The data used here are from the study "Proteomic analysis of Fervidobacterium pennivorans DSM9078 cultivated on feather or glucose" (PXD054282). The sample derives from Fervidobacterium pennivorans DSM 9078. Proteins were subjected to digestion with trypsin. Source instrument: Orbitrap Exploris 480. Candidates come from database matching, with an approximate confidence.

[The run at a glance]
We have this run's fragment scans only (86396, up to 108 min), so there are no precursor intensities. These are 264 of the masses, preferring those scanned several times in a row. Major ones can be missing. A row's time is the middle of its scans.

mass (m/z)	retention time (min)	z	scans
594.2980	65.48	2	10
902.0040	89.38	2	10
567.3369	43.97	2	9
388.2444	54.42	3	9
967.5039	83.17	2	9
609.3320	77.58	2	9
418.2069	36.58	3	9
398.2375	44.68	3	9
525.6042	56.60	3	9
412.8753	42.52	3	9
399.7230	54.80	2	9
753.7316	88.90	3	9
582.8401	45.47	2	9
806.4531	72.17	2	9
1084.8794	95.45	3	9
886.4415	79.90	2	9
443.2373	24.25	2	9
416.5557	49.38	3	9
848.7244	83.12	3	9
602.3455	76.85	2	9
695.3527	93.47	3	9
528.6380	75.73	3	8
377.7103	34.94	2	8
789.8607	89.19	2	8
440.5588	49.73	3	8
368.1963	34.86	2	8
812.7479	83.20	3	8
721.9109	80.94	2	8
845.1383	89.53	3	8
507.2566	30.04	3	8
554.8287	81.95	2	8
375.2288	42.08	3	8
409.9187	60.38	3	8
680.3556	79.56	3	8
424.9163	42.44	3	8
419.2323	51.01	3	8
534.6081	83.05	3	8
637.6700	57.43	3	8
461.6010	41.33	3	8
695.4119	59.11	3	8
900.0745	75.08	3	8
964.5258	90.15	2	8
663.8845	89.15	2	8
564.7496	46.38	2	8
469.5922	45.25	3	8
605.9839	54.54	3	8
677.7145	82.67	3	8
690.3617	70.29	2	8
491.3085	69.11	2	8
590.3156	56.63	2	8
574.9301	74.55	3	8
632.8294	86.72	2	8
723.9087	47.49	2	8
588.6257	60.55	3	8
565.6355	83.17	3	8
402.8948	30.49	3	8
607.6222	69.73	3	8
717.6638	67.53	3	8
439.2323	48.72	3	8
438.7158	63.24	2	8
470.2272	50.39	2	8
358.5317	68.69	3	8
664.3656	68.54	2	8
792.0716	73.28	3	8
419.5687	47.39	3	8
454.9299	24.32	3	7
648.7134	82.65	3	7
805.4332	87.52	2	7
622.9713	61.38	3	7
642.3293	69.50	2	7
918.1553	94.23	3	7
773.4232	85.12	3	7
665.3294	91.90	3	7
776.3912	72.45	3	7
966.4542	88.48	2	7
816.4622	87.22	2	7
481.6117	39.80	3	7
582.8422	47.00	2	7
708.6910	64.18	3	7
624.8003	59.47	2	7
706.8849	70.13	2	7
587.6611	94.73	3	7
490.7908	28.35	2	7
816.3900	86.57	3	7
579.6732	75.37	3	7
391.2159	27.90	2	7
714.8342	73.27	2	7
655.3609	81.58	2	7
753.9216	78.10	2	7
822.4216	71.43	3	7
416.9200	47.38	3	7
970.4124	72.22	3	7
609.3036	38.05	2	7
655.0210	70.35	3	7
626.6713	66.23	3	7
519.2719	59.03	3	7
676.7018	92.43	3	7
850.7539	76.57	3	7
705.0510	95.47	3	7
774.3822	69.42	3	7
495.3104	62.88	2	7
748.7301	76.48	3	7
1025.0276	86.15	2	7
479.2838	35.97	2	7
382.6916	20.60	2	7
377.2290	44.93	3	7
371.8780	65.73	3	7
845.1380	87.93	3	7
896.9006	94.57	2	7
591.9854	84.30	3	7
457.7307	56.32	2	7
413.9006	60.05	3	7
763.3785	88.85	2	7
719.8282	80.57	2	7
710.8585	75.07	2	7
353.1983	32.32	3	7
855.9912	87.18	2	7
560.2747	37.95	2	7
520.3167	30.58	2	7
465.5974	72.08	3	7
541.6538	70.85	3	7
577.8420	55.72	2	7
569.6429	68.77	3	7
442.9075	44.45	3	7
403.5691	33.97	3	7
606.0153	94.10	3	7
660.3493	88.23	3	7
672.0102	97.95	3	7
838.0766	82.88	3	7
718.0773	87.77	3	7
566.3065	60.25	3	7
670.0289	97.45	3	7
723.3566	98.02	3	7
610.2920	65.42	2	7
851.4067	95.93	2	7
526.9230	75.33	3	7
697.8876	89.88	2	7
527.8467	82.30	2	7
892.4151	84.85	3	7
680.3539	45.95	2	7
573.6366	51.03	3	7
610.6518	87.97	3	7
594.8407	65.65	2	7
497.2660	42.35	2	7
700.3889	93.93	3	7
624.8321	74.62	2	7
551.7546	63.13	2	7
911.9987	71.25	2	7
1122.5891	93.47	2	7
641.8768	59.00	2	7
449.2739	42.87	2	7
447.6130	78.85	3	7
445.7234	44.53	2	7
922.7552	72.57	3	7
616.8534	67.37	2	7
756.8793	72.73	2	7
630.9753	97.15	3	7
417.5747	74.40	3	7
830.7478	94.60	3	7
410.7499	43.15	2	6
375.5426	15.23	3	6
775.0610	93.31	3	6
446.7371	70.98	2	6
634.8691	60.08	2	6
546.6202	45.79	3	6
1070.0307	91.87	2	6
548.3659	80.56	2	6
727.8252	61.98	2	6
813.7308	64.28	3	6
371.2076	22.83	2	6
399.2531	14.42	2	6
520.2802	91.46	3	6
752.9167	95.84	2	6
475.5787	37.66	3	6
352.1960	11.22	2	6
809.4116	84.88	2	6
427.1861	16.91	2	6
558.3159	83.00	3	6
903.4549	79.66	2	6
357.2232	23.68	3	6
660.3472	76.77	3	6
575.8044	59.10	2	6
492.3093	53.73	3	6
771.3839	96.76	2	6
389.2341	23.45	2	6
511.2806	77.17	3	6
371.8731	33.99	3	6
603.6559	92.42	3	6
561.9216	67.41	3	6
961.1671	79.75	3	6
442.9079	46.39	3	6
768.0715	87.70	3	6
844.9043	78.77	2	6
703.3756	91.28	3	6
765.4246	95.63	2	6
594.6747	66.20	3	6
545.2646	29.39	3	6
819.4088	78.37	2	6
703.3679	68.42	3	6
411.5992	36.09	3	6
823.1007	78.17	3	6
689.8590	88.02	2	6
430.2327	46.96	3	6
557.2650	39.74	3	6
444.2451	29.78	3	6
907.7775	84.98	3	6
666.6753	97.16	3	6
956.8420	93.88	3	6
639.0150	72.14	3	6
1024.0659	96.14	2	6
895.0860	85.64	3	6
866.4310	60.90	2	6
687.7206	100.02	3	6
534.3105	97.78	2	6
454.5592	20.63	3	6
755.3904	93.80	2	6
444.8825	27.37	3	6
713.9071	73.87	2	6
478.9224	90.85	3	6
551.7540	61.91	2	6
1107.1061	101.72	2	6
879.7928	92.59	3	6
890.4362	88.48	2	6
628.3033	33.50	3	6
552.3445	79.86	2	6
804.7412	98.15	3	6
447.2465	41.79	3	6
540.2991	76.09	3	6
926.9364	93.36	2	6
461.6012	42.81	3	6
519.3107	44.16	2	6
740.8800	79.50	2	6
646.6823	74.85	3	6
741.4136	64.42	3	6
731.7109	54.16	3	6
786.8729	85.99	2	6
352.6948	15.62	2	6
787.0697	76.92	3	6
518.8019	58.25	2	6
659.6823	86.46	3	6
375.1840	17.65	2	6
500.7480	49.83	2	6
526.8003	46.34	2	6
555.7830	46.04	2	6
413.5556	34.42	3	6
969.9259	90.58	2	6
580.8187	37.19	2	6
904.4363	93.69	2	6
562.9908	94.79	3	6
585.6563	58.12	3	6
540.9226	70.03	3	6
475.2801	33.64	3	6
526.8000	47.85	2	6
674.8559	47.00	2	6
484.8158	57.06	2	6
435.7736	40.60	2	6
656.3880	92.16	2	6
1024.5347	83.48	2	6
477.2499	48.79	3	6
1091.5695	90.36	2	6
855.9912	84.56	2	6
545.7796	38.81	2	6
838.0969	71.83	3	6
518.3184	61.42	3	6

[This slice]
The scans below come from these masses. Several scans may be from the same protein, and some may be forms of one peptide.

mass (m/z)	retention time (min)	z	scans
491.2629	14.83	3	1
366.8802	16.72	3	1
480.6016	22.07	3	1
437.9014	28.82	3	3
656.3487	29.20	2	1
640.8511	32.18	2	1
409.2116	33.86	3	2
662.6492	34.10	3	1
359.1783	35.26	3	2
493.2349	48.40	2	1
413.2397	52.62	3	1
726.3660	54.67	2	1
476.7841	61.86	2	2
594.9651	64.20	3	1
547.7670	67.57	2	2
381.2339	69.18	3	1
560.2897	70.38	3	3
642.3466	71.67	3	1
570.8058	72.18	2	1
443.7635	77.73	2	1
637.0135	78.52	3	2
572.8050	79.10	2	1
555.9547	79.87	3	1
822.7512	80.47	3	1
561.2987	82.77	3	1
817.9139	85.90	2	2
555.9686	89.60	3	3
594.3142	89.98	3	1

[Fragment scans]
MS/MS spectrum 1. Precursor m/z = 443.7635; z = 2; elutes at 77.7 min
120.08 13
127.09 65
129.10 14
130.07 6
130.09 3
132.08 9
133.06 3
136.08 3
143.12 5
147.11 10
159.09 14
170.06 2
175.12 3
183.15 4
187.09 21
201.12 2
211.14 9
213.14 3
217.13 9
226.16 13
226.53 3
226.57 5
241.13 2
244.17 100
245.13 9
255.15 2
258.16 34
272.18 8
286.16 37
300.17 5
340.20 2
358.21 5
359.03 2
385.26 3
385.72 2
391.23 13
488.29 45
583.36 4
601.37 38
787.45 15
Interpreted peaks: {"y1 +K": 147.11, "y2 +P": 244.17, "y3 +F": 391.23, "y4 +P": 488.29, "y5 +L": 601.37, "y6 +W": 787.45, "b2 +VW": 286.16, "y1-18": 129.10, "y1-17": 130.09, "y2-18": 226.16, "y6-17^2+": 385.72, "a2": 258.16, "internal LP-28": 183.15, "internal LP": 211.14, "internal PF-28": 217.13, "internal PF": 245.13, "internal WL-28": 272.18, "internal WL": 300.17, "internal LPF": 358.21, "Imm-F": 120.08, "Imm-W": 159.09}
Best match: VWLPFPK
Match probability: 99%
Protein: Transglutaminase-like enzyme, predicted cysteine protease (Ferpe_2004, H9UEV9)

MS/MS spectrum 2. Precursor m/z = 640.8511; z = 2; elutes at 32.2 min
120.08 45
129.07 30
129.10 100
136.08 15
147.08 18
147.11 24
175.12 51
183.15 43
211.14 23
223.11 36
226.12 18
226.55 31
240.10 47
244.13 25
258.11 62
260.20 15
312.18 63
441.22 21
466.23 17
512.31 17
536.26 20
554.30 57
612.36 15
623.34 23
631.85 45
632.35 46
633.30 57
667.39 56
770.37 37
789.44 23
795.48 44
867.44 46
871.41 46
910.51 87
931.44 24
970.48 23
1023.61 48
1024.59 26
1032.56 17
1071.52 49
Interpreted peaks: {"y1 +R": 175.12, "y2 +H": 312.18, "y3 +E": 441.22, "y4 +L": 554.30, "y5 +I": 667.39, "y6 +K": 795.48, "y7 +D": 910.51, "b2 +EQ": 258.11, "b2-18": 240.10, "prec-18^2+": 631.85, "internal DK": 244.13, "prec-18^2+ 13C": 632.35}
Best match: EQIDKILEHR
Match probability: 99%
Protein: Transglutaminase-like enzyme, predicted cysteine protease (Ferpe_2004, H9UEV9)

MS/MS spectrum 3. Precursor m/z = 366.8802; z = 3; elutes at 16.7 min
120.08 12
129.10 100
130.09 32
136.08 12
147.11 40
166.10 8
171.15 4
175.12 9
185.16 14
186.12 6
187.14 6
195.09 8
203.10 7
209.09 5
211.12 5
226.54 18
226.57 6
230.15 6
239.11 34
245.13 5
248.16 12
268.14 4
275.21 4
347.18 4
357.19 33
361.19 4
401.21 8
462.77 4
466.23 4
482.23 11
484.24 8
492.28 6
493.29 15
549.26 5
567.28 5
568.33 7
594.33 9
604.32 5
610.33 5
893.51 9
Interpreted peaks: {"y1 +K": 147.11, "b2 +[Gln->pyro-Glu]-QR": 268.14, "b4 +VD": 482.23, "b5 +K": 610.33, "y1-18": 129.10, "y1-17": 130.09}
Best match: [Gln->pyro-Glu]-QRVDKQTLK
Match probability: 70%
Protein: Transglutaminase-like enzyme, predicted cysteine protease (Ferpe_2004, H9UEV9), if the peptide is right

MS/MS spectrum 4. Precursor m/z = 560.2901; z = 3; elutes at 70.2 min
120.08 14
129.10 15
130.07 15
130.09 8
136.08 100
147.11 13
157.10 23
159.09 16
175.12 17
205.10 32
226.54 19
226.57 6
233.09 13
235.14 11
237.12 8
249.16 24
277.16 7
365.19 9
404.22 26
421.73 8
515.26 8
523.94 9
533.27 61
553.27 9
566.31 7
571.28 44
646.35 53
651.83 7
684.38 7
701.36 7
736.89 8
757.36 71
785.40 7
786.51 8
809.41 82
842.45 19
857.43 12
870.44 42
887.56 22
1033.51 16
Interpreted peaks: {"y1 +R": 175.12, "y3 +TQ": 404.22, "y4 +E": 533.27, "y5 +I": 646.35, "y6 +Y": 809.41, "b5": 571.28, "b6 +W": 757.36, "b7 +I": 870.44, "b8 +Y": 1033.51, "y4-18": 515.26, "b5-18": 553.27, "a7": 842.45, "internal IY-28": 249.16, "internal IY": 277.16, "Imm-Y": 136.08, "Imm-W": 159.09}
Best match: EGRLDWIYIETQR
Match probability: 99%
Protein: Transglutaminase-like enzyme, predicted cysteine protease (Ferpe_2004, H9UEV9)

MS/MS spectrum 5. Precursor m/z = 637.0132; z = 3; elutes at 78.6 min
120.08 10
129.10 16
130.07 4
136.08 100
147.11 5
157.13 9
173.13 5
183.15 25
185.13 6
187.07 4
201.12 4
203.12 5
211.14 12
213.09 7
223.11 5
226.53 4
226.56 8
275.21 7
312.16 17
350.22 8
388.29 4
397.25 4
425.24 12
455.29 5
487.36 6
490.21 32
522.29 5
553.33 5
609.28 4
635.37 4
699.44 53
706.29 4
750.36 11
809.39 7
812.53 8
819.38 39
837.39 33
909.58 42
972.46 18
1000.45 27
Interpreted peaks: {"y1 +K": 147.11, "y2 +K": 275.21, "y3 +L": 388.29, "y4 +V": 487.36, "y6 +PD": 699.44, "y6^2+": 350.22, "y7 +L": 812.53, "y8 +P": 909.58, "y8^2+": 455.29, "b4": 490.21, "b6 +FL": 750.36, "b7 +S": 837.39, "b8 +Y": 1000.45, "y1-18": 129.10, "b7-18": 819.38, "a7": 809.39, "a8": 972.46, "internal LS-28": 173.13, "internal PL-28": 183.15, "internal LS": 201.12, "internal PL": 211.14, "internal PD": 213.09, "internal PDV": 312.16, "internal LPDV": 425.24, "internal PLPDV": 522.29, "Imm-F": 120.08, "Imm-Y": 136.08}
Best match: SRMDFLSYPLPDVLKK
Match probability: 99%
Protein: Transglutaminase-like enzyme, predicted cysteine protease (Ferpe_2004, H9UEV9)

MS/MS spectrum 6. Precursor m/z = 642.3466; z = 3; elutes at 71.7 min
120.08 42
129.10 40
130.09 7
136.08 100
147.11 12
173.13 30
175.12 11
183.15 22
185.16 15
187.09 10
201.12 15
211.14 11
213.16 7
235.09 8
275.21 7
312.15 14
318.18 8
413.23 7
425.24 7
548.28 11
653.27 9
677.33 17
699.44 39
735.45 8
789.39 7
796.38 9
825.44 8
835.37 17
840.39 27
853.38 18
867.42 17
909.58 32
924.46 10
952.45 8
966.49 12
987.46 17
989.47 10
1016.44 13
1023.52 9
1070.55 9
Relative to scan 5, this peptide measures about 16.00 Da heavier. Recurring here: scan 5's y1, y2, y6 and y8. Moved by the same mass: scan 5's b7 to 853.38, b8 to 1016.44.
Interpreted peaks: {"y1 +K": 147.11, "y2 +K": 275.21, "y6": 699.44, "y8 +PL": 909.58, "b5": 653.27, "b7 +LS": 853.38, "b8 +Y": 1016.44, "y1-18": 129.10, "y1-17": 130.09, "b7-64": 789.39, "b7-18": 835.37, "b8-64": 952.45, "internal LS-28": 173.13, "internal PL-28": 183.15, "internal VL-28": 185.16, "internal LS": 201.12, "internal PL": 211.14, "internal VL": 213.16, "internal PDV": 312.15, "internal LPDV": 425.24, "Imm-F": 120.08, "Imm-Y": 136.08}
Best match: SRM[Oxidation]DFLSYPLPDVLKK
Match probability: 90%
Protein: Transglutaminase-like enzyme, predicted cysteine protease (Ferpe_2004, H9UEV9)
Likely interfering peptide: KIKPNEDIFYELMER, charge 3, m/z 642.33; its peaks: y1 175.12, y4 548.28, y5 677.33, b7 825.44, y6 840.39, y7 987.46

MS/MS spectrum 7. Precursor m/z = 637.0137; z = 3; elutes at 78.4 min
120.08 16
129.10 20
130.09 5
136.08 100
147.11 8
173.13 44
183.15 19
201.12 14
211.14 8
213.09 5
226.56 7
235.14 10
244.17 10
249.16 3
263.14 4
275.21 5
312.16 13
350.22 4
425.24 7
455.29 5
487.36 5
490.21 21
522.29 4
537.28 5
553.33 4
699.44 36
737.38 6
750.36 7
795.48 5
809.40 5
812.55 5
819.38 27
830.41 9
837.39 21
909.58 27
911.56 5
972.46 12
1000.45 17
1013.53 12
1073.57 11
The same precursor as scan 5 and at about the same time. Shared peaks include scan 5's b8, y1, y2, y4, y6, y6^2+, y8 and y8^2+.
Interpreted peaks: {"y1 +K": 147.11, "y2 +K": 275.21, "y4 +VL": 487.36, "y6 +PD": 699.44, "y6^2+": 350.22, "y8 +PL": 909.58, "y8^2+": 455.29, "b4": 490.21, "b6 +FL": 750.36, "b7 +S": 837.39, "b8 +Y": 1000.45, "y1-18": 129.10, "y1-17": 130.09, "b7-18": 819.38, "b14-17^2+": 809.40, "a8": 972.46, "internal LS-28": 173.13, "internal PL-28": 183.15, "internal LS": 201.12, "internal PL": 211.14, "internal PD": 213.09, "internal PDV": 312.16, "internal LPDV": 425.24, "internal PLPDV": 522.29, "internal PDVLK": 553.33, "Imm-F": 120.08, "Imm-Y": 136.08}
Best match: SRMDFLSYPLPDVLKK
Match probability: 99%
Protein: Transglutaminase-like enzyme, predicted cysteine protease (Ferpe_2004, H9UEV9)

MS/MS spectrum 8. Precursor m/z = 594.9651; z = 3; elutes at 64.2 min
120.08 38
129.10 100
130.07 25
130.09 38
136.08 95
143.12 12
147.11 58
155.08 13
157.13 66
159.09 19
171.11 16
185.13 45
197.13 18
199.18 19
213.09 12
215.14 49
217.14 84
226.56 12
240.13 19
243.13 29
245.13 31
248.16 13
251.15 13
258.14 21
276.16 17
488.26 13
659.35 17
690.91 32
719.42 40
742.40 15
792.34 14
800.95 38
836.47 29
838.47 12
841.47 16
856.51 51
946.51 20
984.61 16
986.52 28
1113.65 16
Interpreted peaks: {"y1 +K": 147.11, "y2 +T": 248.16, "y6": 792.34, "b2 +EL": 243.13, "y1-18": 129.10, "y1-17": 130.09, "b7-18": 836.47, "a2": 215.14, "Imm-F": 120.08, "Imm-W": 159.09}
Best match: ELLHTIFHNEDWTK
Match probability: 90%
Protein: Transglutaminase-like enzyme, predicted cysteine protease (Ferpe_2004, H9UEV9)

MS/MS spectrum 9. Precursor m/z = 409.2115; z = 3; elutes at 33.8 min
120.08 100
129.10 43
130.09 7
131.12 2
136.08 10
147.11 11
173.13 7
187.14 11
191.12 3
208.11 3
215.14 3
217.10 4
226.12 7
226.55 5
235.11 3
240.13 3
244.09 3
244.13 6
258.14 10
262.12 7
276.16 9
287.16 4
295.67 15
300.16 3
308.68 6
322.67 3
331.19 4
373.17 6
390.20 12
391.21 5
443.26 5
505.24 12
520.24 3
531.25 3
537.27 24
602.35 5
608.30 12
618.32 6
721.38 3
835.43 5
Interpreted peaks: {"y1 +K": 147.11, "y2 +E": 276.16, "y3 +N": 390.20, "y4 +F": 537.27, "y5 +A": 608.30, "y6 +L": 721.38, "y7 +N": 835.43, "b4": 505.24, "b5 +L": 618.32, "y1-18": 129.10, "y1-17": 130.09, "y2-18": 258.14, "y3-17": 373.17, "y4-17": 520.24, "b9-18^2+": 531.25, "a2": 235.11, "internal NE": 244.09, "internal DK": 244.13, "internal FN": 262.12, "Imm-F": 120.08}
Best match: FDKNLAFNEK
Match probability: 99%
Protein: Transglutaminase-like enzyme, predicted cysteine protease (Ferpe_2004, H9UEV9)

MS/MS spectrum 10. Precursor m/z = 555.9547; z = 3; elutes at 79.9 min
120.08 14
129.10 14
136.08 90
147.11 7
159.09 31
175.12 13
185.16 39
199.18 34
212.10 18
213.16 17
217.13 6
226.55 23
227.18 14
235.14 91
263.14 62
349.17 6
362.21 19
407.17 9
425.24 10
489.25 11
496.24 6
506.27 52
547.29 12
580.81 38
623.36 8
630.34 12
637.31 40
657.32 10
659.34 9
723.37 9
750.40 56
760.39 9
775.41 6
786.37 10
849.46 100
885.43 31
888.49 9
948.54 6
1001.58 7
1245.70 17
Interpreted peaks: {"y1 +R": 175.12, "y8": 849.46, "y8^2+": 425.24, "y11^2+ +PVD": 580.81, "y12^2+ +V": 630.34, "b3 +YGW": 407.17, "internal PVDLSF": 659.34, "Imm-F": 120.08, "Imm-Y": 136.08, "Imm-W": 159.09}
Best match: YGWVPVDLSFGGGRR
Match probability: 80%
Protein: Transglutaminase-like enzyme, predicted cysteine protease (Ferpe_2004, H9UEV9), if the peptide is right
Likely interfering peptide: YVVLMPFSR, charge 2, m/z 556.30; its peaks: b2 263.14, b3 362.21, y4 506.27, y5 637.31, y6 750.40, y8 948.54

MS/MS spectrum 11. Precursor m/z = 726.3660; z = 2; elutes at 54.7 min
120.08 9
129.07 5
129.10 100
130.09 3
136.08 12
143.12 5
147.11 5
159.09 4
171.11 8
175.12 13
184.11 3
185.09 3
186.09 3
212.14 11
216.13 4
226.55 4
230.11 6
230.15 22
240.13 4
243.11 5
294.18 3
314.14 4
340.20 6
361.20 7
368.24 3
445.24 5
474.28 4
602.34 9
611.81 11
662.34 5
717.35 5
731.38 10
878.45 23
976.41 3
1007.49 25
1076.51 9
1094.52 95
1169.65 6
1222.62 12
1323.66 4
Interpreted peaks: {"y1 +R": 175.12, "y2 +W": 361.20, "y3 +L": 474.28, "y4 +Q": 602.34, "y5 +E": 731.38, "y6 +F": 878.45, "y7 +E": 1007.49, "y8 +S": 1094.52, "y9 +K": 1222.62, "y9^2+": 611.81, "y10 +T": 1323.66, "y10^2+": 662.34, "b2 +GA": 129.07, "b3 +T": 230.11, "b5 +KS": 445.24, "y8-18": 1076.51, "b4-18": 340.20, "prec-18^2+": 717.35, "internal TK-18": 212.14, "internal KS": 216.13, "internal TK": 230.15, "Imm-F": 120.08, "Imm-W": 159.09}
Best match: GATKSEFEQLWR
Match probability: 99%
Protein: Transglutaminase-like enzyme, predicted cysteine protease (Ferpe_2004, H9UEV9)

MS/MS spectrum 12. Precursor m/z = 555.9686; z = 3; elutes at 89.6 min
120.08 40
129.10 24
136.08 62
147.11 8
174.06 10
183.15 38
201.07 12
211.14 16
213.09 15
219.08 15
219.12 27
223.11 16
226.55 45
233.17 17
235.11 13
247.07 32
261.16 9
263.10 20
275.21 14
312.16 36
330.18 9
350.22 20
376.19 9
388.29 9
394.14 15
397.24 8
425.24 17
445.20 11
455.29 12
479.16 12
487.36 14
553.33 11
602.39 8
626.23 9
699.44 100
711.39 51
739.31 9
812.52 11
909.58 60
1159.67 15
Compared with scan 5, the neutral mass is about 243.13 Da lighter. Shared peaks include scan 5's y2, y3, y4, y6, y6^2+, y7, y8 and y8^2+. Moved by the same mass: that scan's b4 to 247.07 (b2 here).
Interpreted peaks: {"y1 +K": 147.11, "y2 +K": 275.21, "y3 +L": 388.29, "y4 +V": 487.36, "y5 +D": 602.39, "y6 +P": 699.44, "y6^2+": 350.22, "y7 +L": 812.52, "y8 +P": 909.58, "y8^2+": 455.29, "y10 +SY": 1159.67, "b2 +MD": 247.07, "b3 +F": 394.14, "y1-18": 129.10, "b6-18": 739.31, "a2": 219.08, "internal PL-28": 183.15, "internal PL": 211.14, "internal PD": 213.09, "internal FL-28": 233.17, "internal DF-28": 235.11, "internal FL": 261.16, "internal DF": 263.10, "internal PDV": 312.16, "internal DFL": 376.19, "internal LPDV": 425.24, "internal PDVLK": 553.33, "Imm-F": 120.08, "Imm-Y": 136.08}
Best match: MDFLSYPLPDVLKK
Match probability: 99%
Protein: Transglutaminase-like enzyme, predicted cysteine protease (Ferpe_2004, H9UEV9)

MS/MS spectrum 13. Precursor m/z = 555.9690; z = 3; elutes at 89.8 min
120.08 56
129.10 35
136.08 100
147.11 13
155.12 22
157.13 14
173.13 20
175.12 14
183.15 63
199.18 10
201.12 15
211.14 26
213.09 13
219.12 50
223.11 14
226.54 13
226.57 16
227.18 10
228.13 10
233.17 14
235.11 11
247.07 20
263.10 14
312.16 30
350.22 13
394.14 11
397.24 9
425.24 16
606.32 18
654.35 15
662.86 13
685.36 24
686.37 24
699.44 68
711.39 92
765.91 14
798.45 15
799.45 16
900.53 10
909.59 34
The same precursor as scan 12 and at about the same time. The peaks in common include that scan's b2, b3, y1, y6 and y6^2+.
Interpreted peaks: {"y1 +K": 147.11, "y6": 699.44, "y6^2+": 350.22, "b2 +MD": 247.07, "b3 +F": 394.14, "y1-18": 129.10, "internal PDV": 312.16, "internal LPDV": 425.24, "Imm-F": 120.08, "Imm-Y": 136.08}
Best match: MDFLSYPLPDVLKK
Match probability: 90%
Protein: Transglutaminase-like enzyme, predicted cysteine protease (Ferpe_2004, H9UEV9)

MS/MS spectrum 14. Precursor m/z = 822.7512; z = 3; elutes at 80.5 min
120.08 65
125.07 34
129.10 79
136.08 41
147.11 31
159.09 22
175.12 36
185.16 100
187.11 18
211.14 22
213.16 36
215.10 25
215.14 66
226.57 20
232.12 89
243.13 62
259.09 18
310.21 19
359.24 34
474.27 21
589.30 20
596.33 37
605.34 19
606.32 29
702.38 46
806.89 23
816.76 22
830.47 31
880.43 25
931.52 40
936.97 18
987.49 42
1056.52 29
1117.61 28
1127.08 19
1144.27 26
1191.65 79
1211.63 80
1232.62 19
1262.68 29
Relative to scan 8, this peptide measures about 683.36 Da heavier. Shared peaks include that scan's b2. Moved by the same mass: scan 8's y1 to 830.47 (y7 here), y2 to 931.52 (y8 here).
Interpreted peaks: {"y1 +R": 175.12, "y3 +LA": 359.24, "y4 +D": 474.27, "y5 +D": 589.30, "y6 +L": 702.38, "y7 +K": 830.47, "y8 +T": 931.52, "y9 +W": 1117.61, "y10 +D": 1232.62, "y13^2+ +HNE": 806.89, "y14^2+ +F": 880.43, "y15^2+ +I": 936.97, "y16^2+ +T": 987.49, "b2 +EL": 243.13, "a2": 215.14, "Imm-F": 120.08, "Imm-W": 159.09}
Best match: ELLHTIFHNEDWTKLDDLAR
Match probability: 99%
Protein: Transglutaminase-like enzyme, predicted cysteine protease (Ferpe_2004, H9UEV9)

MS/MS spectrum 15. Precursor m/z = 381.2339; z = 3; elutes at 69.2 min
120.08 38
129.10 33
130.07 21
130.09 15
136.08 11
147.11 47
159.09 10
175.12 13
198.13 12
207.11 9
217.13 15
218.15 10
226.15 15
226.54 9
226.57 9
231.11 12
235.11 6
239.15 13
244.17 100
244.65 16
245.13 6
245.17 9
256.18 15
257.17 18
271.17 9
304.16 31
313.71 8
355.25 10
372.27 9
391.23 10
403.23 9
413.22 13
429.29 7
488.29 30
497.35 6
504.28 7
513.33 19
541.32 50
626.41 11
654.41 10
Against scan 1, this peptide measures about 255.17 Da heavier. The peaks in common include scan 1's y1, y2, y3 and y4. Moved by the same mass: that scan's b2 to 541.32 (b4 here).
Interpreted peaks: {"y1 +K": 147.11, "y2 +P": 244.17, "y3 +F": 391.23, "y4 +P": 488.29, "y4^2+": 244.65, "b2 +VR": 256.18, "b3 +V": 355.25, "b4 +W": 541.32, "b4^2+": 271.17, "b5 +L": 654.41, "y1-18": 129.10, "y1-17": 130.09, "y2-18": 226.15, "b2-17": 239.15, "b2-17^2+": 120.08, "a4": 513.33, "a5": 626.41, "internal PF-28": 217.13, "internal PF": 245.13, "Imm-W": 159.09}
Best match: VRVWLPFPK
Match probability: 99%
Protein: Transglutaminase-like enzyme, predicted cysteine protease (Ferpe_2004, H9UEV9)

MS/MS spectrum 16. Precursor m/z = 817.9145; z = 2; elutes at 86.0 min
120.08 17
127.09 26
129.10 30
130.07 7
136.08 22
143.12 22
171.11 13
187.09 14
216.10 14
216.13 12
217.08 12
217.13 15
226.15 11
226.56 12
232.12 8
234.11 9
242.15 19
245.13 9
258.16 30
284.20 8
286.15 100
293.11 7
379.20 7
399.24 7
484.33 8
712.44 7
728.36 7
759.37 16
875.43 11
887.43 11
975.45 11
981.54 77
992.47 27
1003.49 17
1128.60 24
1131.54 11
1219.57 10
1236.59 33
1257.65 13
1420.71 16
Against scan 1, this peptide measures about 748.30 Da heavier. The peaks in common include scan 1's b2. Moved by the same mass: scan 1's y2 to 992.47 (y8 here), y4 to 1236.59 (y10 here).
Interpreted peaks: {"y2 +QS": 234.11, "y8": 992.47, "y10 +PF": 1236.59, "b2 +VW": 286.15, "b3 +L": 399.24, "y2-18": 216.10, "y2-17": 217.08, "y8-17": 975.45, "y10-17": 1219.57, "a2": 258.16, "internal PFPKEE": 728.36, "internal PKEEFQ": 759.37, "Imm-F": 120.08}
Best match: VWLPFPKEEFQQS
Match probability: 80%
Protein: Transglutaminase-like enzyme, predicted cysteine protease (Ferpe_2004, H9UEV9), if the peptide is right

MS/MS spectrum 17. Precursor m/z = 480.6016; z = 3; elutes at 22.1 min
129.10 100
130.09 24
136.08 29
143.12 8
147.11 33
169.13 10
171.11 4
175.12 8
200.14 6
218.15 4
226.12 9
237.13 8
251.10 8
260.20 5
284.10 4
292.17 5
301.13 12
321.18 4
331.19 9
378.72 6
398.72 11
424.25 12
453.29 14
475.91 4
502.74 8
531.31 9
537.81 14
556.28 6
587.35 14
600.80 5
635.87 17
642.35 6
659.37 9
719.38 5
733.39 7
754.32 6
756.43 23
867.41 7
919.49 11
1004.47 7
Interpreted peaks: {"y1 +K": 147.11, "y2 +L": 260.20, "y5 +AEA": 531.31, "y6 +Q": 659.37, "y7 +P": 756.43, "y7^2+": 378.72, "y8 +Y": 919.49, "y1-18": 129.10, "y1-17": 130.09, "y6-17": 642.35, "internal TYKY": 556.28, "Imm-Y": 136.08}
Best match: KTYKYPQAEALK
Match probability: 99%
Protein: Transglutaminase-like enzyme, predicted cysteine protease (Ferpe_2004, H9UEV9)

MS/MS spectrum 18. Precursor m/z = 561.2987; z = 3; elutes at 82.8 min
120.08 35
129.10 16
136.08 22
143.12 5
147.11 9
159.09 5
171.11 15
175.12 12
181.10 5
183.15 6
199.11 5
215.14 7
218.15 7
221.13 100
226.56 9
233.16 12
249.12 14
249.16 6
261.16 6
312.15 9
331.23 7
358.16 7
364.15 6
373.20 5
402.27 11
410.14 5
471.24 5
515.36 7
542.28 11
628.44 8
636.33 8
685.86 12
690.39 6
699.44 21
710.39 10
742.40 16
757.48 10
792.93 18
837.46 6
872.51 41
Relative to scan 13, this peptide measures about 15.99 Da heavier. Recurring here: that scan's y1 and y6. Shifted by that mass: scan 13's b3 to 410.14.
Interpreted peaks: {"y1 +K": 147.11, "y6": 699.44, "b3 +M[Oxidation]DF": 410.14, "y1-18": 129.10, "Imm-F": 120.08, "Imm-Y": 136.08}
Best match: M[Oxidation]DFLSYPLPDVLKK
Match probability: 60%
Protein: Transglutaminase-like enzyme, predicted cysteine protease (Ferpe_2004, H9UEV9), if the peptide is right
Likely interfering peptide: TFDELIALAK, charge 2, m/z 560.81; its peaks: y2 218.15, b2 249.12, y3 331.23, b3 364.15, y4 402.27, y5 515.36, y6 628.44, y7 757.48, y8 872.51

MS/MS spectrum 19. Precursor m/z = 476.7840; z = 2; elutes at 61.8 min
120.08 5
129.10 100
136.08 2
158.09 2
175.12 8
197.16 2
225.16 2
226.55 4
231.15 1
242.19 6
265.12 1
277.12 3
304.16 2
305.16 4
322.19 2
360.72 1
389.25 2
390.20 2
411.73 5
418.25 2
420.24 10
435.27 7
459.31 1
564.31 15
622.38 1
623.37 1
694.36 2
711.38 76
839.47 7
Interpreted peaks: {"y1 +R": 175.12, "y2 +F": 322.19, "y3 +L": 435.27, "y4 +E": 564.31, "y5 +F": 711.38, "y6 +K": 839.47, "y6^2+": 420.24, "b2 +LK": 242.19, "b3 +F": 389.25, "y1-17": 158.09, "y2-17": 305.16, "y3-17": 418.25, "y5-17": 694.36, "y6-17^2+": 411.73, "b2-17": 225.16, "internal FE": 277.12, "internal FEL": 390.20, "Imm-F": 120.08}
Best match: LKFELFR
Match probability: 99%
Protein: Transglutaminase-like enzyme, predicted cysteine protease (Ferpe_2004, H9UEV9)

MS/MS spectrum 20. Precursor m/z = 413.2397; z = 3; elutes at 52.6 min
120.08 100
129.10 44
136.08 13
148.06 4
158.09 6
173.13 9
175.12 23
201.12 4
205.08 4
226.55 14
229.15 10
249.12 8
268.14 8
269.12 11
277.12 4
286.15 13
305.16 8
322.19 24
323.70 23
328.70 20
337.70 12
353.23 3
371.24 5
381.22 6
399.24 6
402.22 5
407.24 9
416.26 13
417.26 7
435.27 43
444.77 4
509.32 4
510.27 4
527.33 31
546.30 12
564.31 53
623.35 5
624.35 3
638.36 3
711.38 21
Against scan 19, this peptide measures about 285.14 Da heavier. Shared peaks include that scan's y1, y2, y3, y4 and y5. Shifted by that mass: that scan's b2 to 527.33 (b4 here).
Interpreted peaks: {"y1 +R": 175.12, "y2 +F": 322.19, "y3 +L": 435.27, "y4 +E": 564.31, "y5 +F": 711.38, "b2 +ER": 286.15, "b3 +L": 399.24, "b4 +K": 527.33, "b5^2+ +F": 337.70, "b6^2+ +E": 402.22, "y1-17": 158.09, "y2-17": 305.16, "y3-18": 417.26, "y4-18": 546.30, "b2-18": 268.14, "b2-17": 269.12, "b3-18": 381.22, "b4-18": 509.32, "b5-18^2+": 328.70, "a3": 371.24, "prec-18^3+": 407.24, "internal FE-28": 249.12, "internal FE": 277.12, "Imm-F": 120.08}
Best match: ERLKFELFR
Match probability: 99%
Protein: Transglutaminase-like enzyme, predicted cysteine protease (Ferpe_2004, H9UEV9)

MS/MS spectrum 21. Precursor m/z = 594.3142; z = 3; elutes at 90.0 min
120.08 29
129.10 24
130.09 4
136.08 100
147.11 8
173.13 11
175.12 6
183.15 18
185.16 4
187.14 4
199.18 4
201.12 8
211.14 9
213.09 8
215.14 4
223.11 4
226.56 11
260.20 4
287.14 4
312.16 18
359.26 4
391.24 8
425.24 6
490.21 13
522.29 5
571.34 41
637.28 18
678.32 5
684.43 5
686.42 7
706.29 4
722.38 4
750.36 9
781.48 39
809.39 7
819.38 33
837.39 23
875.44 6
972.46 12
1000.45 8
Compared with scan 5, this peptide measures about 128.10 Da lighter. The peaks in common include that scan's b4, b6, b7, b8 and y1. Shifted by that mass: that scan's y3 to 260.20 (y2 here), y4 to 359.26 (y3 here), y6 to 571.34 (y5 here), y7 to 684.43 (y6 here), y8 to 781.48 (y7 here).
Interpreted peaks: {"y1 +K": 147.11, "y2 +L": 260.20, "y3 +V": 359.26, "y5 +PD": 571.34, "y6 +L": 684.43, "y7 +P": 781.48, "y7^2+": 391.24, "b4": 490.21, "b5 +F": 637.28, "b6 +L": 750.36, "b7 +S": 837.39, "b8 +Y": 1000.45, "y1-18": 129.10, "y1-17": 130.09, "b7-18": 819.38, "a7": 809.39, "a8": 972.46, "internal LS-28": 173.13, "internal PL-28": 183.15, "internal LS": 201.12, "internal PL": 211.14, "internal PD": 213.09, "internal PDV": 312.16, "internal LPDV": 425.24, "internal PLPDV": 522.29, "Imm-F": 120.08, "Imm-Y": 136.08}
Best match: SRMDFLSYPLPDVLK
Match probability: 99%
Protein: Transglutaminase-like enzyme, predicted cysteine protease (Ferpe_2004, H9UEV9)

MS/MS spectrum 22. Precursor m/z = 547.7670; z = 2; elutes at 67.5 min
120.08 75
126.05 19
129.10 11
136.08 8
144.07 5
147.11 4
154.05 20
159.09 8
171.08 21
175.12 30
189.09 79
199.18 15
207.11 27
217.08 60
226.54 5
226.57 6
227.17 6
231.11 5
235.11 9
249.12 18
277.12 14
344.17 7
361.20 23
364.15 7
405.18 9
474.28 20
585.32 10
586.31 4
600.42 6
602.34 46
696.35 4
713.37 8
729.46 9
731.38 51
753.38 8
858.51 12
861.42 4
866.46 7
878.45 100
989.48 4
Compared with scan 11, this peptide measures about 357.20 Da lighter. The peaks in common include scan 11's y1, y2, y3, y4, y5 and y6.
Interpreted peaks: {"y1 +R": 175.12, "y2 +W": 361.20, "y3 +L": 474.28, "y4 +Q": 602.34, "y5 +E": 731.38, "y6 +F": 878.45, "b2 +SE": 217.08, "b3 +F": 364.15, "y2-17": 344.17, "y4-17": 585.32, "y5-18": 713.37, "y6-17": 861.42, "y7-18": 989.48, "a2": 189.09, "internal EF-28": 249.12, "internal EF": 277.12, "internal FEQ": 405.18, "Imm-F": 120.08, "Imm-W": 159.09}
Best match: SEFEQLWR
Match probability: 99%
Protein: Transglutaminase-like enzyme, predicted cysteine protease (Ferpe_2004, H9UEV9)

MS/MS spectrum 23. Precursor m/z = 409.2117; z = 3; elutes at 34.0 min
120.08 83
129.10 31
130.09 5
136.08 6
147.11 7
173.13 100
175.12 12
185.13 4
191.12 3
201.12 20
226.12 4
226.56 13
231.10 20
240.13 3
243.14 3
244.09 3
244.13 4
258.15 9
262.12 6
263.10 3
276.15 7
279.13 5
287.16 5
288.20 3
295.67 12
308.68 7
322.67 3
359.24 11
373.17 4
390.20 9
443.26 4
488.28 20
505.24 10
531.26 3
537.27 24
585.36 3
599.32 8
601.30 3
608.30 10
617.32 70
Same precursor as scan 9 and at about the same time. The peaks in common include that scan's b4, y1, y2, y3, y4 and y5.
Interpreted peaks: {"y1 +K": 147.11, "y2 +E": 276.15, "y3 +N": 390.20, "y4 +F": 537.27, "y5 +A": 608.30, "b2 +FD": 263.10, "b4 +KN": 505.24, "y1-18": 129.10, "y1-17": 130.09, "y2-18": 258.15, "y3-17": 373.17, "b5-17": 601.30, "Imm-F": 120.08}
Best match: FDKNLAFNEK
Match probability: 99%
Protein: Transglutaminase-like enzyme, predicted cysteine protease (Ferpe_2004, H9UEV9)

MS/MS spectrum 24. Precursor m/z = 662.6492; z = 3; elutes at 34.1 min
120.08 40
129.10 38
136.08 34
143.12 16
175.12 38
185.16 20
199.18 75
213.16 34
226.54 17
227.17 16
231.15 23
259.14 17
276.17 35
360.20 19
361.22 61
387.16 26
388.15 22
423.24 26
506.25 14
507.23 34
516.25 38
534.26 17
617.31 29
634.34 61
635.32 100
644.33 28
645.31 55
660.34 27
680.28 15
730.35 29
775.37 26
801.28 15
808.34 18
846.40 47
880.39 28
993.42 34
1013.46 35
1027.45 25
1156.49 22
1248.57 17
Interpreted peaks: {"y1 +R": 175.12, "y3 +GQ": 360.20, "y6 +NSV": 660.34, "y7 +D": 775.37, "y8 +A": 846.40, "y11 +C[Carbamidomethyl]EI": 1248.57, "y16^2+": 880.39, "b2 +LI": 227.17, "b9": 1027.45, "a2": 199.18, "internal ADNS": 388.15}
Best match: LISASHEC[Carbamidomethyl]EIADNSVGQR
Match probability: 90%
Protein: Transglutaminase-like enzyme, predicted cysteine protease (Ferpe_2004, H9UEV9)

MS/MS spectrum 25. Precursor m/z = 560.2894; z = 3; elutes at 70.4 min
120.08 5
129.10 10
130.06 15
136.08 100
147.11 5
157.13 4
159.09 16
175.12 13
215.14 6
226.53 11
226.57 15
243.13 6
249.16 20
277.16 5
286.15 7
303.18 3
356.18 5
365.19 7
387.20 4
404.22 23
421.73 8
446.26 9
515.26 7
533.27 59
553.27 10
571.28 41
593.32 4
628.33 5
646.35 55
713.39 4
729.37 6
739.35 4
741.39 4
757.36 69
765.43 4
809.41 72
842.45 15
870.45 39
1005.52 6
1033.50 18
Same precursor as scan 4 and at about the same time. Recurring here: that scan's b6, b7, b8, y1, y3, y4, y5 and y6.
Interpreted peaks: {"y1 +R": 175.12, "y2 +Q": 303.18, "y3 +T": 404.22, "y4 +E": 533.27, "y5 +I": 646.35, "y6 +Y": 809.41, "b5": 571.28, "b6 +W": 757.36, "b7 +I": 870.45, "b8 +Y": 1033.50, "y3-17": 387.20, "y4-18": 515.26, "b5-18": 553.27, "b6-18": 739.35, "a6": 729.37, "a7": 842.45, "a8": 1005.52, "internal IE-28": 215.14, "internal IE": 243.13, "internal IY-28": 249.16, "internal IY": 277.16, "Imm-Y": 136.08, "Imm-W": 159.09}
Best match: EGRLDWIYIETQR
Match probability: 99%
Protein: Transglutaminase-like enzyme, predicted cysteine protease (Ferpe_2004, H9UEV9)

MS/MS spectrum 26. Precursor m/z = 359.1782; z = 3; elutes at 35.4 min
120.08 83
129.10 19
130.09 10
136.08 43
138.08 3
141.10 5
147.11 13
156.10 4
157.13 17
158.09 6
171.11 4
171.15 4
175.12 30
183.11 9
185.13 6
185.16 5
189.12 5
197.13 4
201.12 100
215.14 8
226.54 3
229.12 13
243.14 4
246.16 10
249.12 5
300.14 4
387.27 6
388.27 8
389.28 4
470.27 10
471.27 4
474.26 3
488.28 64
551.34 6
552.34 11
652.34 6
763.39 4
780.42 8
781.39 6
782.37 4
Interpreted peaks: {"y1 +K": 147.11, "y5": 652.34, "y6 +E": 781.39, "y1-18": 129.10, "y1-17": 130.09, "Imm-F": 120.08}
Best match: FFESRFDK
Match probability: 70%
Protein: Transglutaminase-like enzyme, predicted cysteine protease (Ferpe_2004, H9UEV9), if the peptide is right

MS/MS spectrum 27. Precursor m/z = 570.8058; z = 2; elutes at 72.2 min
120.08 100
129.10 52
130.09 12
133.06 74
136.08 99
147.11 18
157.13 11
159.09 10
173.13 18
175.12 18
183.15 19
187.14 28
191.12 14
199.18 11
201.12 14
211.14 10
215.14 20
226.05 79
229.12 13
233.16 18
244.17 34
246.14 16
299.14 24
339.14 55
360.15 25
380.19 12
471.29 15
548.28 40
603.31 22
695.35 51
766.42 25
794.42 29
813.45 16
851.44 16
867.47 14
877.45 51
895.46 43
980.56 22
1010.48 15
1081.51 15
Interpreted peaks: {"y1 +N": 133.06, "y2 +L": 246.14, "b4": 548.28, "b5 +F": 695.35, "b6 +V": 794.42, "b7 +T": 895.46, "y2-17": 229.12, "b7-18": 877.45, "a7": 867.47, "internal VT-28": 173.13, "internal TL-28": 187.14, "internal VT": 201.12, "internal TL": 215.14, "Imm-F": 120.08, "Imm-Y": 136.08}
Best match: RIYDFVTLN
Match probability: 99%
Protein: Transglutaminase-like enzyme, predicted cysteine protease (Ferpe_2004, H9UEV9)

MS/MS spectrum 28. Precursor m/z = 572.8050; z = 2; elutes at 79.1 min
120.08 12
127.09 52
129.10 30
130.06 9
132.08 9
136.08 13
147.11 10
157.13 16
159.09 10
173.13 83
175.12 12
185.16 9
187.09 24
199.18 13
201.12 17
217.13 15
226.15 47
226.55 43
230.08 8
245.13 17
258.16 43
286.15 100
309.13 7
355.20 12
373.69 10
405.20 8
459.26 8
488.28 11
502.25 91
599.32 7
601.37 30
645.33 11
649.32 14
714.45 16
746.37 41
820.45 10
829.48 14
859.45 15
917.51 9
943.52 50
Against scan 1, this peptide measures about 258.08 Da heavier. The peaks in common include that scan's b2. Shifted by that mass: that scan's y1 to 405.20 (y3 here), y2 to 502.25 (y4 here), y3 to 649.32 (y5 here), y4 to 746.37 (y6 here), y5 to 859.45 (y7 here).
Interpreted peaks: {"y3 +KEE": 405.20, "y4 +P": 502.25, "y5 +F": 649.32, "y6 +P": 746.37, "y6^2+": 373.69, "y7 +L": 859.45, "b2 +VW": 286.15, "a2": 258.16, "internal PKE": 355.20, "Imm-F": 120.08, "Imm-W": 159.09}
Best match: VWLPFPKEE
Match probability: 99%
Protein: Transglutaminase-like enzyme, predicted cysteine protease (Ferpe_2004, H9UEV9)

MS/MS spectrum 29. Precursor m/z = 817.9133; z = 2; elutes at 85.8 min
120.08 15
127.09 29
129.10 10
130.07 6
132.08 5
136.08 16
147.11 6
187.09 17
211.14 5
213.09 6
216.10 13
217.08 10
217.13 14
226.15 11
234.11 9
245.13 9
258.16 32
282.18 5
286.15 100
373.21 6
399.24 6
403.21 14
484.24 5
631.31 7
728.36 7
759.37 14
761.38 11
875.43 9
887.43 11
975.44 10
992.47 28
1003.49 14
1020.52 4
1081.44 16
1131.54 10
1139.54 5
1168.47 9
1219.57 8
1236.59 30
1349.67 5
Against scan 28, the neutral mass is about 490.22 Da heavier. Recurring here: scan 28's b2. Moved by the same mass: scan 28's y4 to 992.47 (y8 here), y5 to 1139.54 (y9 here), y6 to 1236.59 (y10 here), y7 to 1349.67 (y11 here).
Interpreted peaks: {"y2 +QS": 234.11, "y8": 992.47, "y9 +F": 1139.54, "y10 +P": 1236.59, "y11 +L": 1349.67, "b2 +VW": 286.15, "b3 +L": 399.24, "y2-18": 216.10, "y2-17": 217.08, "y8-17": 975.44, "y10-17": 1219.57, "y12-18^2+": 759.37, "a2": 258.16, "internal LP": 211.14, "internal PF-28": 217.13, "internal PK": 226.15, "internal PF": 245.13, "internal PKEE": 484.24, "internal PKEEF": 631.31, "internal PFPKEE": 728.36, "Imm-F": 120.08}
Best match: VWLPFPKEEFQQS
Match probability: 90%
Protein: Transglutaminase-like enzyme, predicted cysteine protease (Ferpe_2004, H9UEV9)

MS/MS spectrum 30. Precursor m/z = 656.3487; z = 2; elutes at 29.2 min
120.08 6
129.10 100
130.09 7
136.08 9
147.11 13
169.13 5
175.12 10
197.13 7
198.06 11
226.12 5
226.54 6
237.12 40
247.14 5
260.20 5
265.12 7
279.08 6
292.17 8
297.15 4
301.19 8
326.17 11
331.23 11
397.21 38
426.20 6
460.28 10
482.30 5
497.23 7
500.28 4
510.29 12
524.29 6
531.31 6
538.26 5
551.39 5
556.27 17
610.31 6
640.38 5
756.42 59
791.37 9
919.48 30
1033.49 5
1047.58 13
Against scan 17, the neutral mass is about 128.10 Da lighter. Shared peaks include that scan's y1, y2, y5, y7 and y8.
Interpreted peaks: {"y1 +K": 147.11, "y2 +L": 260.20, "y3 +A": 331.23, "y4 +E": 460.28, "y5 +A": 531.31, "y7 +PQ": 756.42, "y8 +Y": 919.48, "y9 +K": 1047.58, "y9^2+": 524.29, "b2 +TY": 265.12, "b4 +KY": 556.27, "y1-18": 129.10, "y1-17": 130.09, "b4-18": 538.26, "a2": 237.12, "internal PQ": 226.12, "internal YK": 292.17, "internal PQA": 297.15, "internal PQAE": 426.20, "internal PQAEA": 497.23, "internal PQAEAL": 610.31, "Imm-Y": 136.08}
Best match: TYKYPQAEALK
Match probability: 99%
Protein: Transglutaminase-like enzyme, predicted cysteine protease (Ferpe_2004, H9UEV9)

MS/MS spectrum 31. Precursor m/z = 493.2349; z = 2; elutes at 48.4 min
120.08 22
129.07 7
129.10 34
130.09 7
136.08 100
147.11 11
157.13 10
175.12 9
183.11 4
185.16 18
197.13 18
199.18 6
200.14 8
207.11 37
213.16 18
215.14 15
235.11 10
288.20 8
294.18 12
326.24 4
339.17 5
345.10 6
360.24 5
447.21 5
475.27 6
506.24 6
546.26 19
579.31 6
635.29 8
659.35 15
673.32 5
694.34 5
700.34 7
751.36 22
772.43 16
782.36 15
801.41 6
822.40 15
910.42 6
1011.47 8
Interpreted peaks: {"y1 +K": 147.11, "y2 +F": 294.18, "y6": 751.36, "y7 +A": 822.40, "b2 +YA": 235.11, "y1-18": 129.10, "y1-17": 130.09, "a2": 207.11, "Imm-F": 120.08, "Imm-Y": 136.08}
Best match: YAQEEAFK
Match probability: 65%
Protein: a variant or close relative of Transglutaminase-like enzyme, predicted cysteine protease (Ferpe_2004, H9UEV9), if the peptide is right

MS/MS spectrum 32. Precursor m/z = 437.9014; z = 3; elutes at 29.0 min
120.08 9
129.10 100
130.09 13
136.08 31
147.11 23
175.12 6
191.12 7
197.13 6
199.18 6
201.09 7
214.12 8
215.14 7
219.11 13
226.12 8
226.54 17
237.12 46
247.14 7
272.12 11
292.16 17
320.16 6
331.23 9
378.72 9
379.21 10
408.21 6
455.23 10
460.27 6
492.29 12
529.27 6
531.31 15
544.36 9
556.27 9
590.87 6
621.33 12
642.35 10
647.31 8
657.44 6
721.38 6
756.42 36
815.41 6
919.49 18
The same neutral mass as scan 30, at another charge and at about the same time. Shared peaks include that scan's b4, y1, y3, y5, y7 and y8.
Interpreted peaks: {"y1 +K": 147.11, "y3 +AL": 331.23, "y5 +AE": 531.31, "y7 +PQ": 756.42, "y7^2+": 378.72, "y8 +Y": 919.49, "b4": 556.27, "y1-18": 129.10, "y1-17": 130.09, "y6-17": 642.35, "a2": 237.12, "internal AEA": 272.12, "internal YKY": 455.23, "Imm-Y": 136.08}
Best match: TYKYPQAEALK
Match probability: 99%
Protein: Transglutaminase-like enzyme, predicted cysteine protease (Ferpe_2004, H9UEV9)
Likely interfering peptide: KELEGHELFGR, charge 3, m/z 438.90; its peaks: y1 175.12, y3 379.21, y4 492.29, y5 621.33, y7 815.41

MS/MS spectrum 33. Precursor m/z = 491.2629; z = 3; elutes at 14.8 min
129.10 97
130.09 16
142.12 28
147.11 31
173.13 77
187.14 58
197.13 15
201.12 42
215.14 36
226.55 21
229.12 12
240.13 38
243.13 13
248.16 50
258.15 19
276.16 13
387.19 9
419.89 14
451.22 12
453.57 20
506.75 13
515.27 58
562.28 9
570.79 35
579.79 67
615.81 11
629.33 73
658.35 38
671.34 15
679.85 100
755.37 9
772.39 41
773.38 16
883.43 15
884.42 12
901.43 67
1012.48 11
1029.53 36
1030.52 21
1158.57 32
Interpreted peaks: {"y1 +K": 147.11, "y2 +E": 276.16, "y5 +PRE": 658.35, "y6 +N": 772.39, "y7 +E": 901.43, "y7^2+": 451.22, "y8 +K": 1029.53, "y8^2+": 515.27, "y9 +E": 1158.57, "y9^2+": 579.79, "y10^2+ +V": 629.33, "y10^3+": 419.89, "y11^2+ +T": 679.85, "y11^3+": 453.57, "b2 +IT": 215.14, "y1-18": 129.10, "y1-17": 130.09, "y2-18": 258.15, "y3-18": 387.19, "y6-17": 755.37, "y7-18": 883.43, "y8-17^2+": 506.75, "y9-18^2+": 570.79, "b2-18": 197.13, "a2": 187.14, "internal TV-28": 173.13, "internal TV": 201.12, "internal VE": 229.12}
Best match: ITVEKENPREEK
Match probability: 99%
Protein: Transglutaminase-like enzyme, predicted cysteine protease (Ferpe_2004, H9UEV9)

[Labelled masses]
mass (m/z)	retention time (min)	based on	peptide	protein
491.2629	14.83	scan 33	ITVEKENPREEK	Transglutaminase-like enzyme, predicted cysteine protease (H9UEV9)
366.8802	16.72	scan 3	[Gln->pyro-Glu]-QRVDKQTLK (uncertain)	Transglutaminase-like enzyme, predicted cysteine protease (H9UEV9), if the peptide is right
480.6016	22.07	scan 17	KTYKYPQAEALK	Transglutaminase-like enzyme, predicted cysteine protease (H9UEV9)
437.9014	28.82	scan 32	TYKYPQAEALK	Transglutaminase-like enzyme, predicted cysteine protease (H9UEV9)
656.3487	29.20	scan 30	TYKYPQAEALK	Transglutaminase-like enzyme, predicted cysteine protease (H9UEV9)
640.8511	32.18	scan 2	EQIDKILEHR	Transglutaminase-like enzyme, predicted cysteine protease (H9UEV9)
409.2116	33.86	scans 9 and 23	FDKNLAFNEK	Transglutaminase-like enzyme, predicted cysteine protease (H9UEV9)
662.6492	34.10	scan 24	LISASHEC[Carbamidomethyl]EIADNSVGQR	Transglutaminase-like enzyme, predicted cysteine protease (H9UEV9)
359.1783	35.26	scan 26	FFESRFDK (uncertain)	Transglutaminase-like enzyme, predicted cysteine protease (H9UEV9), if the peptide is right
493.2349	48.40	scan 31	YAQEEAFK (uncertain)	a variant or close relative of Transglutaminase-like enzyme, predicted cysteine protease (H9UEV9), if the peptide is right
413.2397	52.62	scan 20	ERLKFELFR	Transglutaminase-like enzyme, predicted cysteine protease (H9UEV9)
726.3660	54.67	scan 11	GATKSEFEQLWR	Transglutaminase-like enzyme, predicted cysteine protease (H9UEV9)
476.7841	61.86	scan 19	LKFELFR	Transglutaminase-like enzyme, predicted cysteine protease (H9UEV9)
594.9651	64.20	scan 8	ELLHTIFHNEDWTK	Transglutaminase-like enzyme, predicted cysteine protease (H9UEV9)
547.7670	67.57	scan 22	SEFEQLWR	Transglutaminase-like enzyme, predicted cysteine protease (H9UEV9)
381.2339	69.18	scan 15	VRVWLPFPK	Transglutaminase-like enzyme, predicted cysteine protease (H9UEV9)
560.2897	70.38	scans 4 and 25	EGRLDWIYIETQR	Transglutaminase-like enzyme, predicted cysteine protease (H9UEV9)
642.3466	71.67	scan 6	SRM[Oxidation]DFLSYPLPDVLKK	Transglutaminase-like enzyme, predicted cysteine protease (H9UEV9)
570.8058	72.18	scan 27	RIYDFVTLN	Transglutaminase-like enzyme, predicted cysteine protease (H9UEV9)
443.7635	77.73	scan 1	VWLPFPK	Transglutaminase-like enzyme, predicted cysteine protease (H9UEV9)
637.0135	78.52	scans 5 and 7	SRMDFLSYPLPDVLKK	Transglutaminase-like enzyme, predicted cysteine protease (H9UEV9)
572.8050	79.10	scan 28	VWLPFPKEE	Transglutaminase-like enzyme, predicted cysteine protease (H9UEV9)
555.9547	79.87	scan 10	YGWVPVDLSFGGGRR (uncertain)	Transglutaminase-like enzyme, predicted cysteine protease (H9UEV9), if the peptide is right
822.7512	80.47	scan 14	ELLHTIFHNEDWTKLDDLAR	Transglutaminase-like enzyme, predicted cysteine protease (H9UEV9)
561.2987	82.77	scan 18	M[Oxidation]DFLSYPLPDVLKK (uncertain)	Transglutaminase-like enzyme, predicted cysteine protease (H9UEV9), if the peptide is right
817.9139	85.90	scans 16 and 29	VWLPFPKEEFQQS	Transglutaminase-like enzyme, predicted cysteine protease (H9UEV9)
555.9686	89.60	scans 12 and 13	MDFLSYPLPDVLKK	Transglutaminase-like enzyme, predicted cysteine protease (H9UEV9)
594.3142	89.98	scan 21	SRMDFLSYPLPDVLK	Transglutaminase-like enzyme, predicted cysteine protease (H9UEV9)

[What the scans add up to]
- Scans 1, 2, 4, 5, 6, 7, 8, 9, 11, 12, 13, 14, 15, 17, 19, 20, 21, 22, 23, 24, 25, 27, 28, 29, 30, 32 and 33: 21 peptides of Transglutaminase-like enzyme, predicted cysteine protease (Ferpe_2004, H9UEV9). These scans cover residues 2-17, 29-38, 45-53, 59-70, 78-102, 108-117, 158-184, 188-205, 259-278 and 281-289 of its 449 residues. Scans 3, 10, 16, 18, 26 and 31 may belong here too.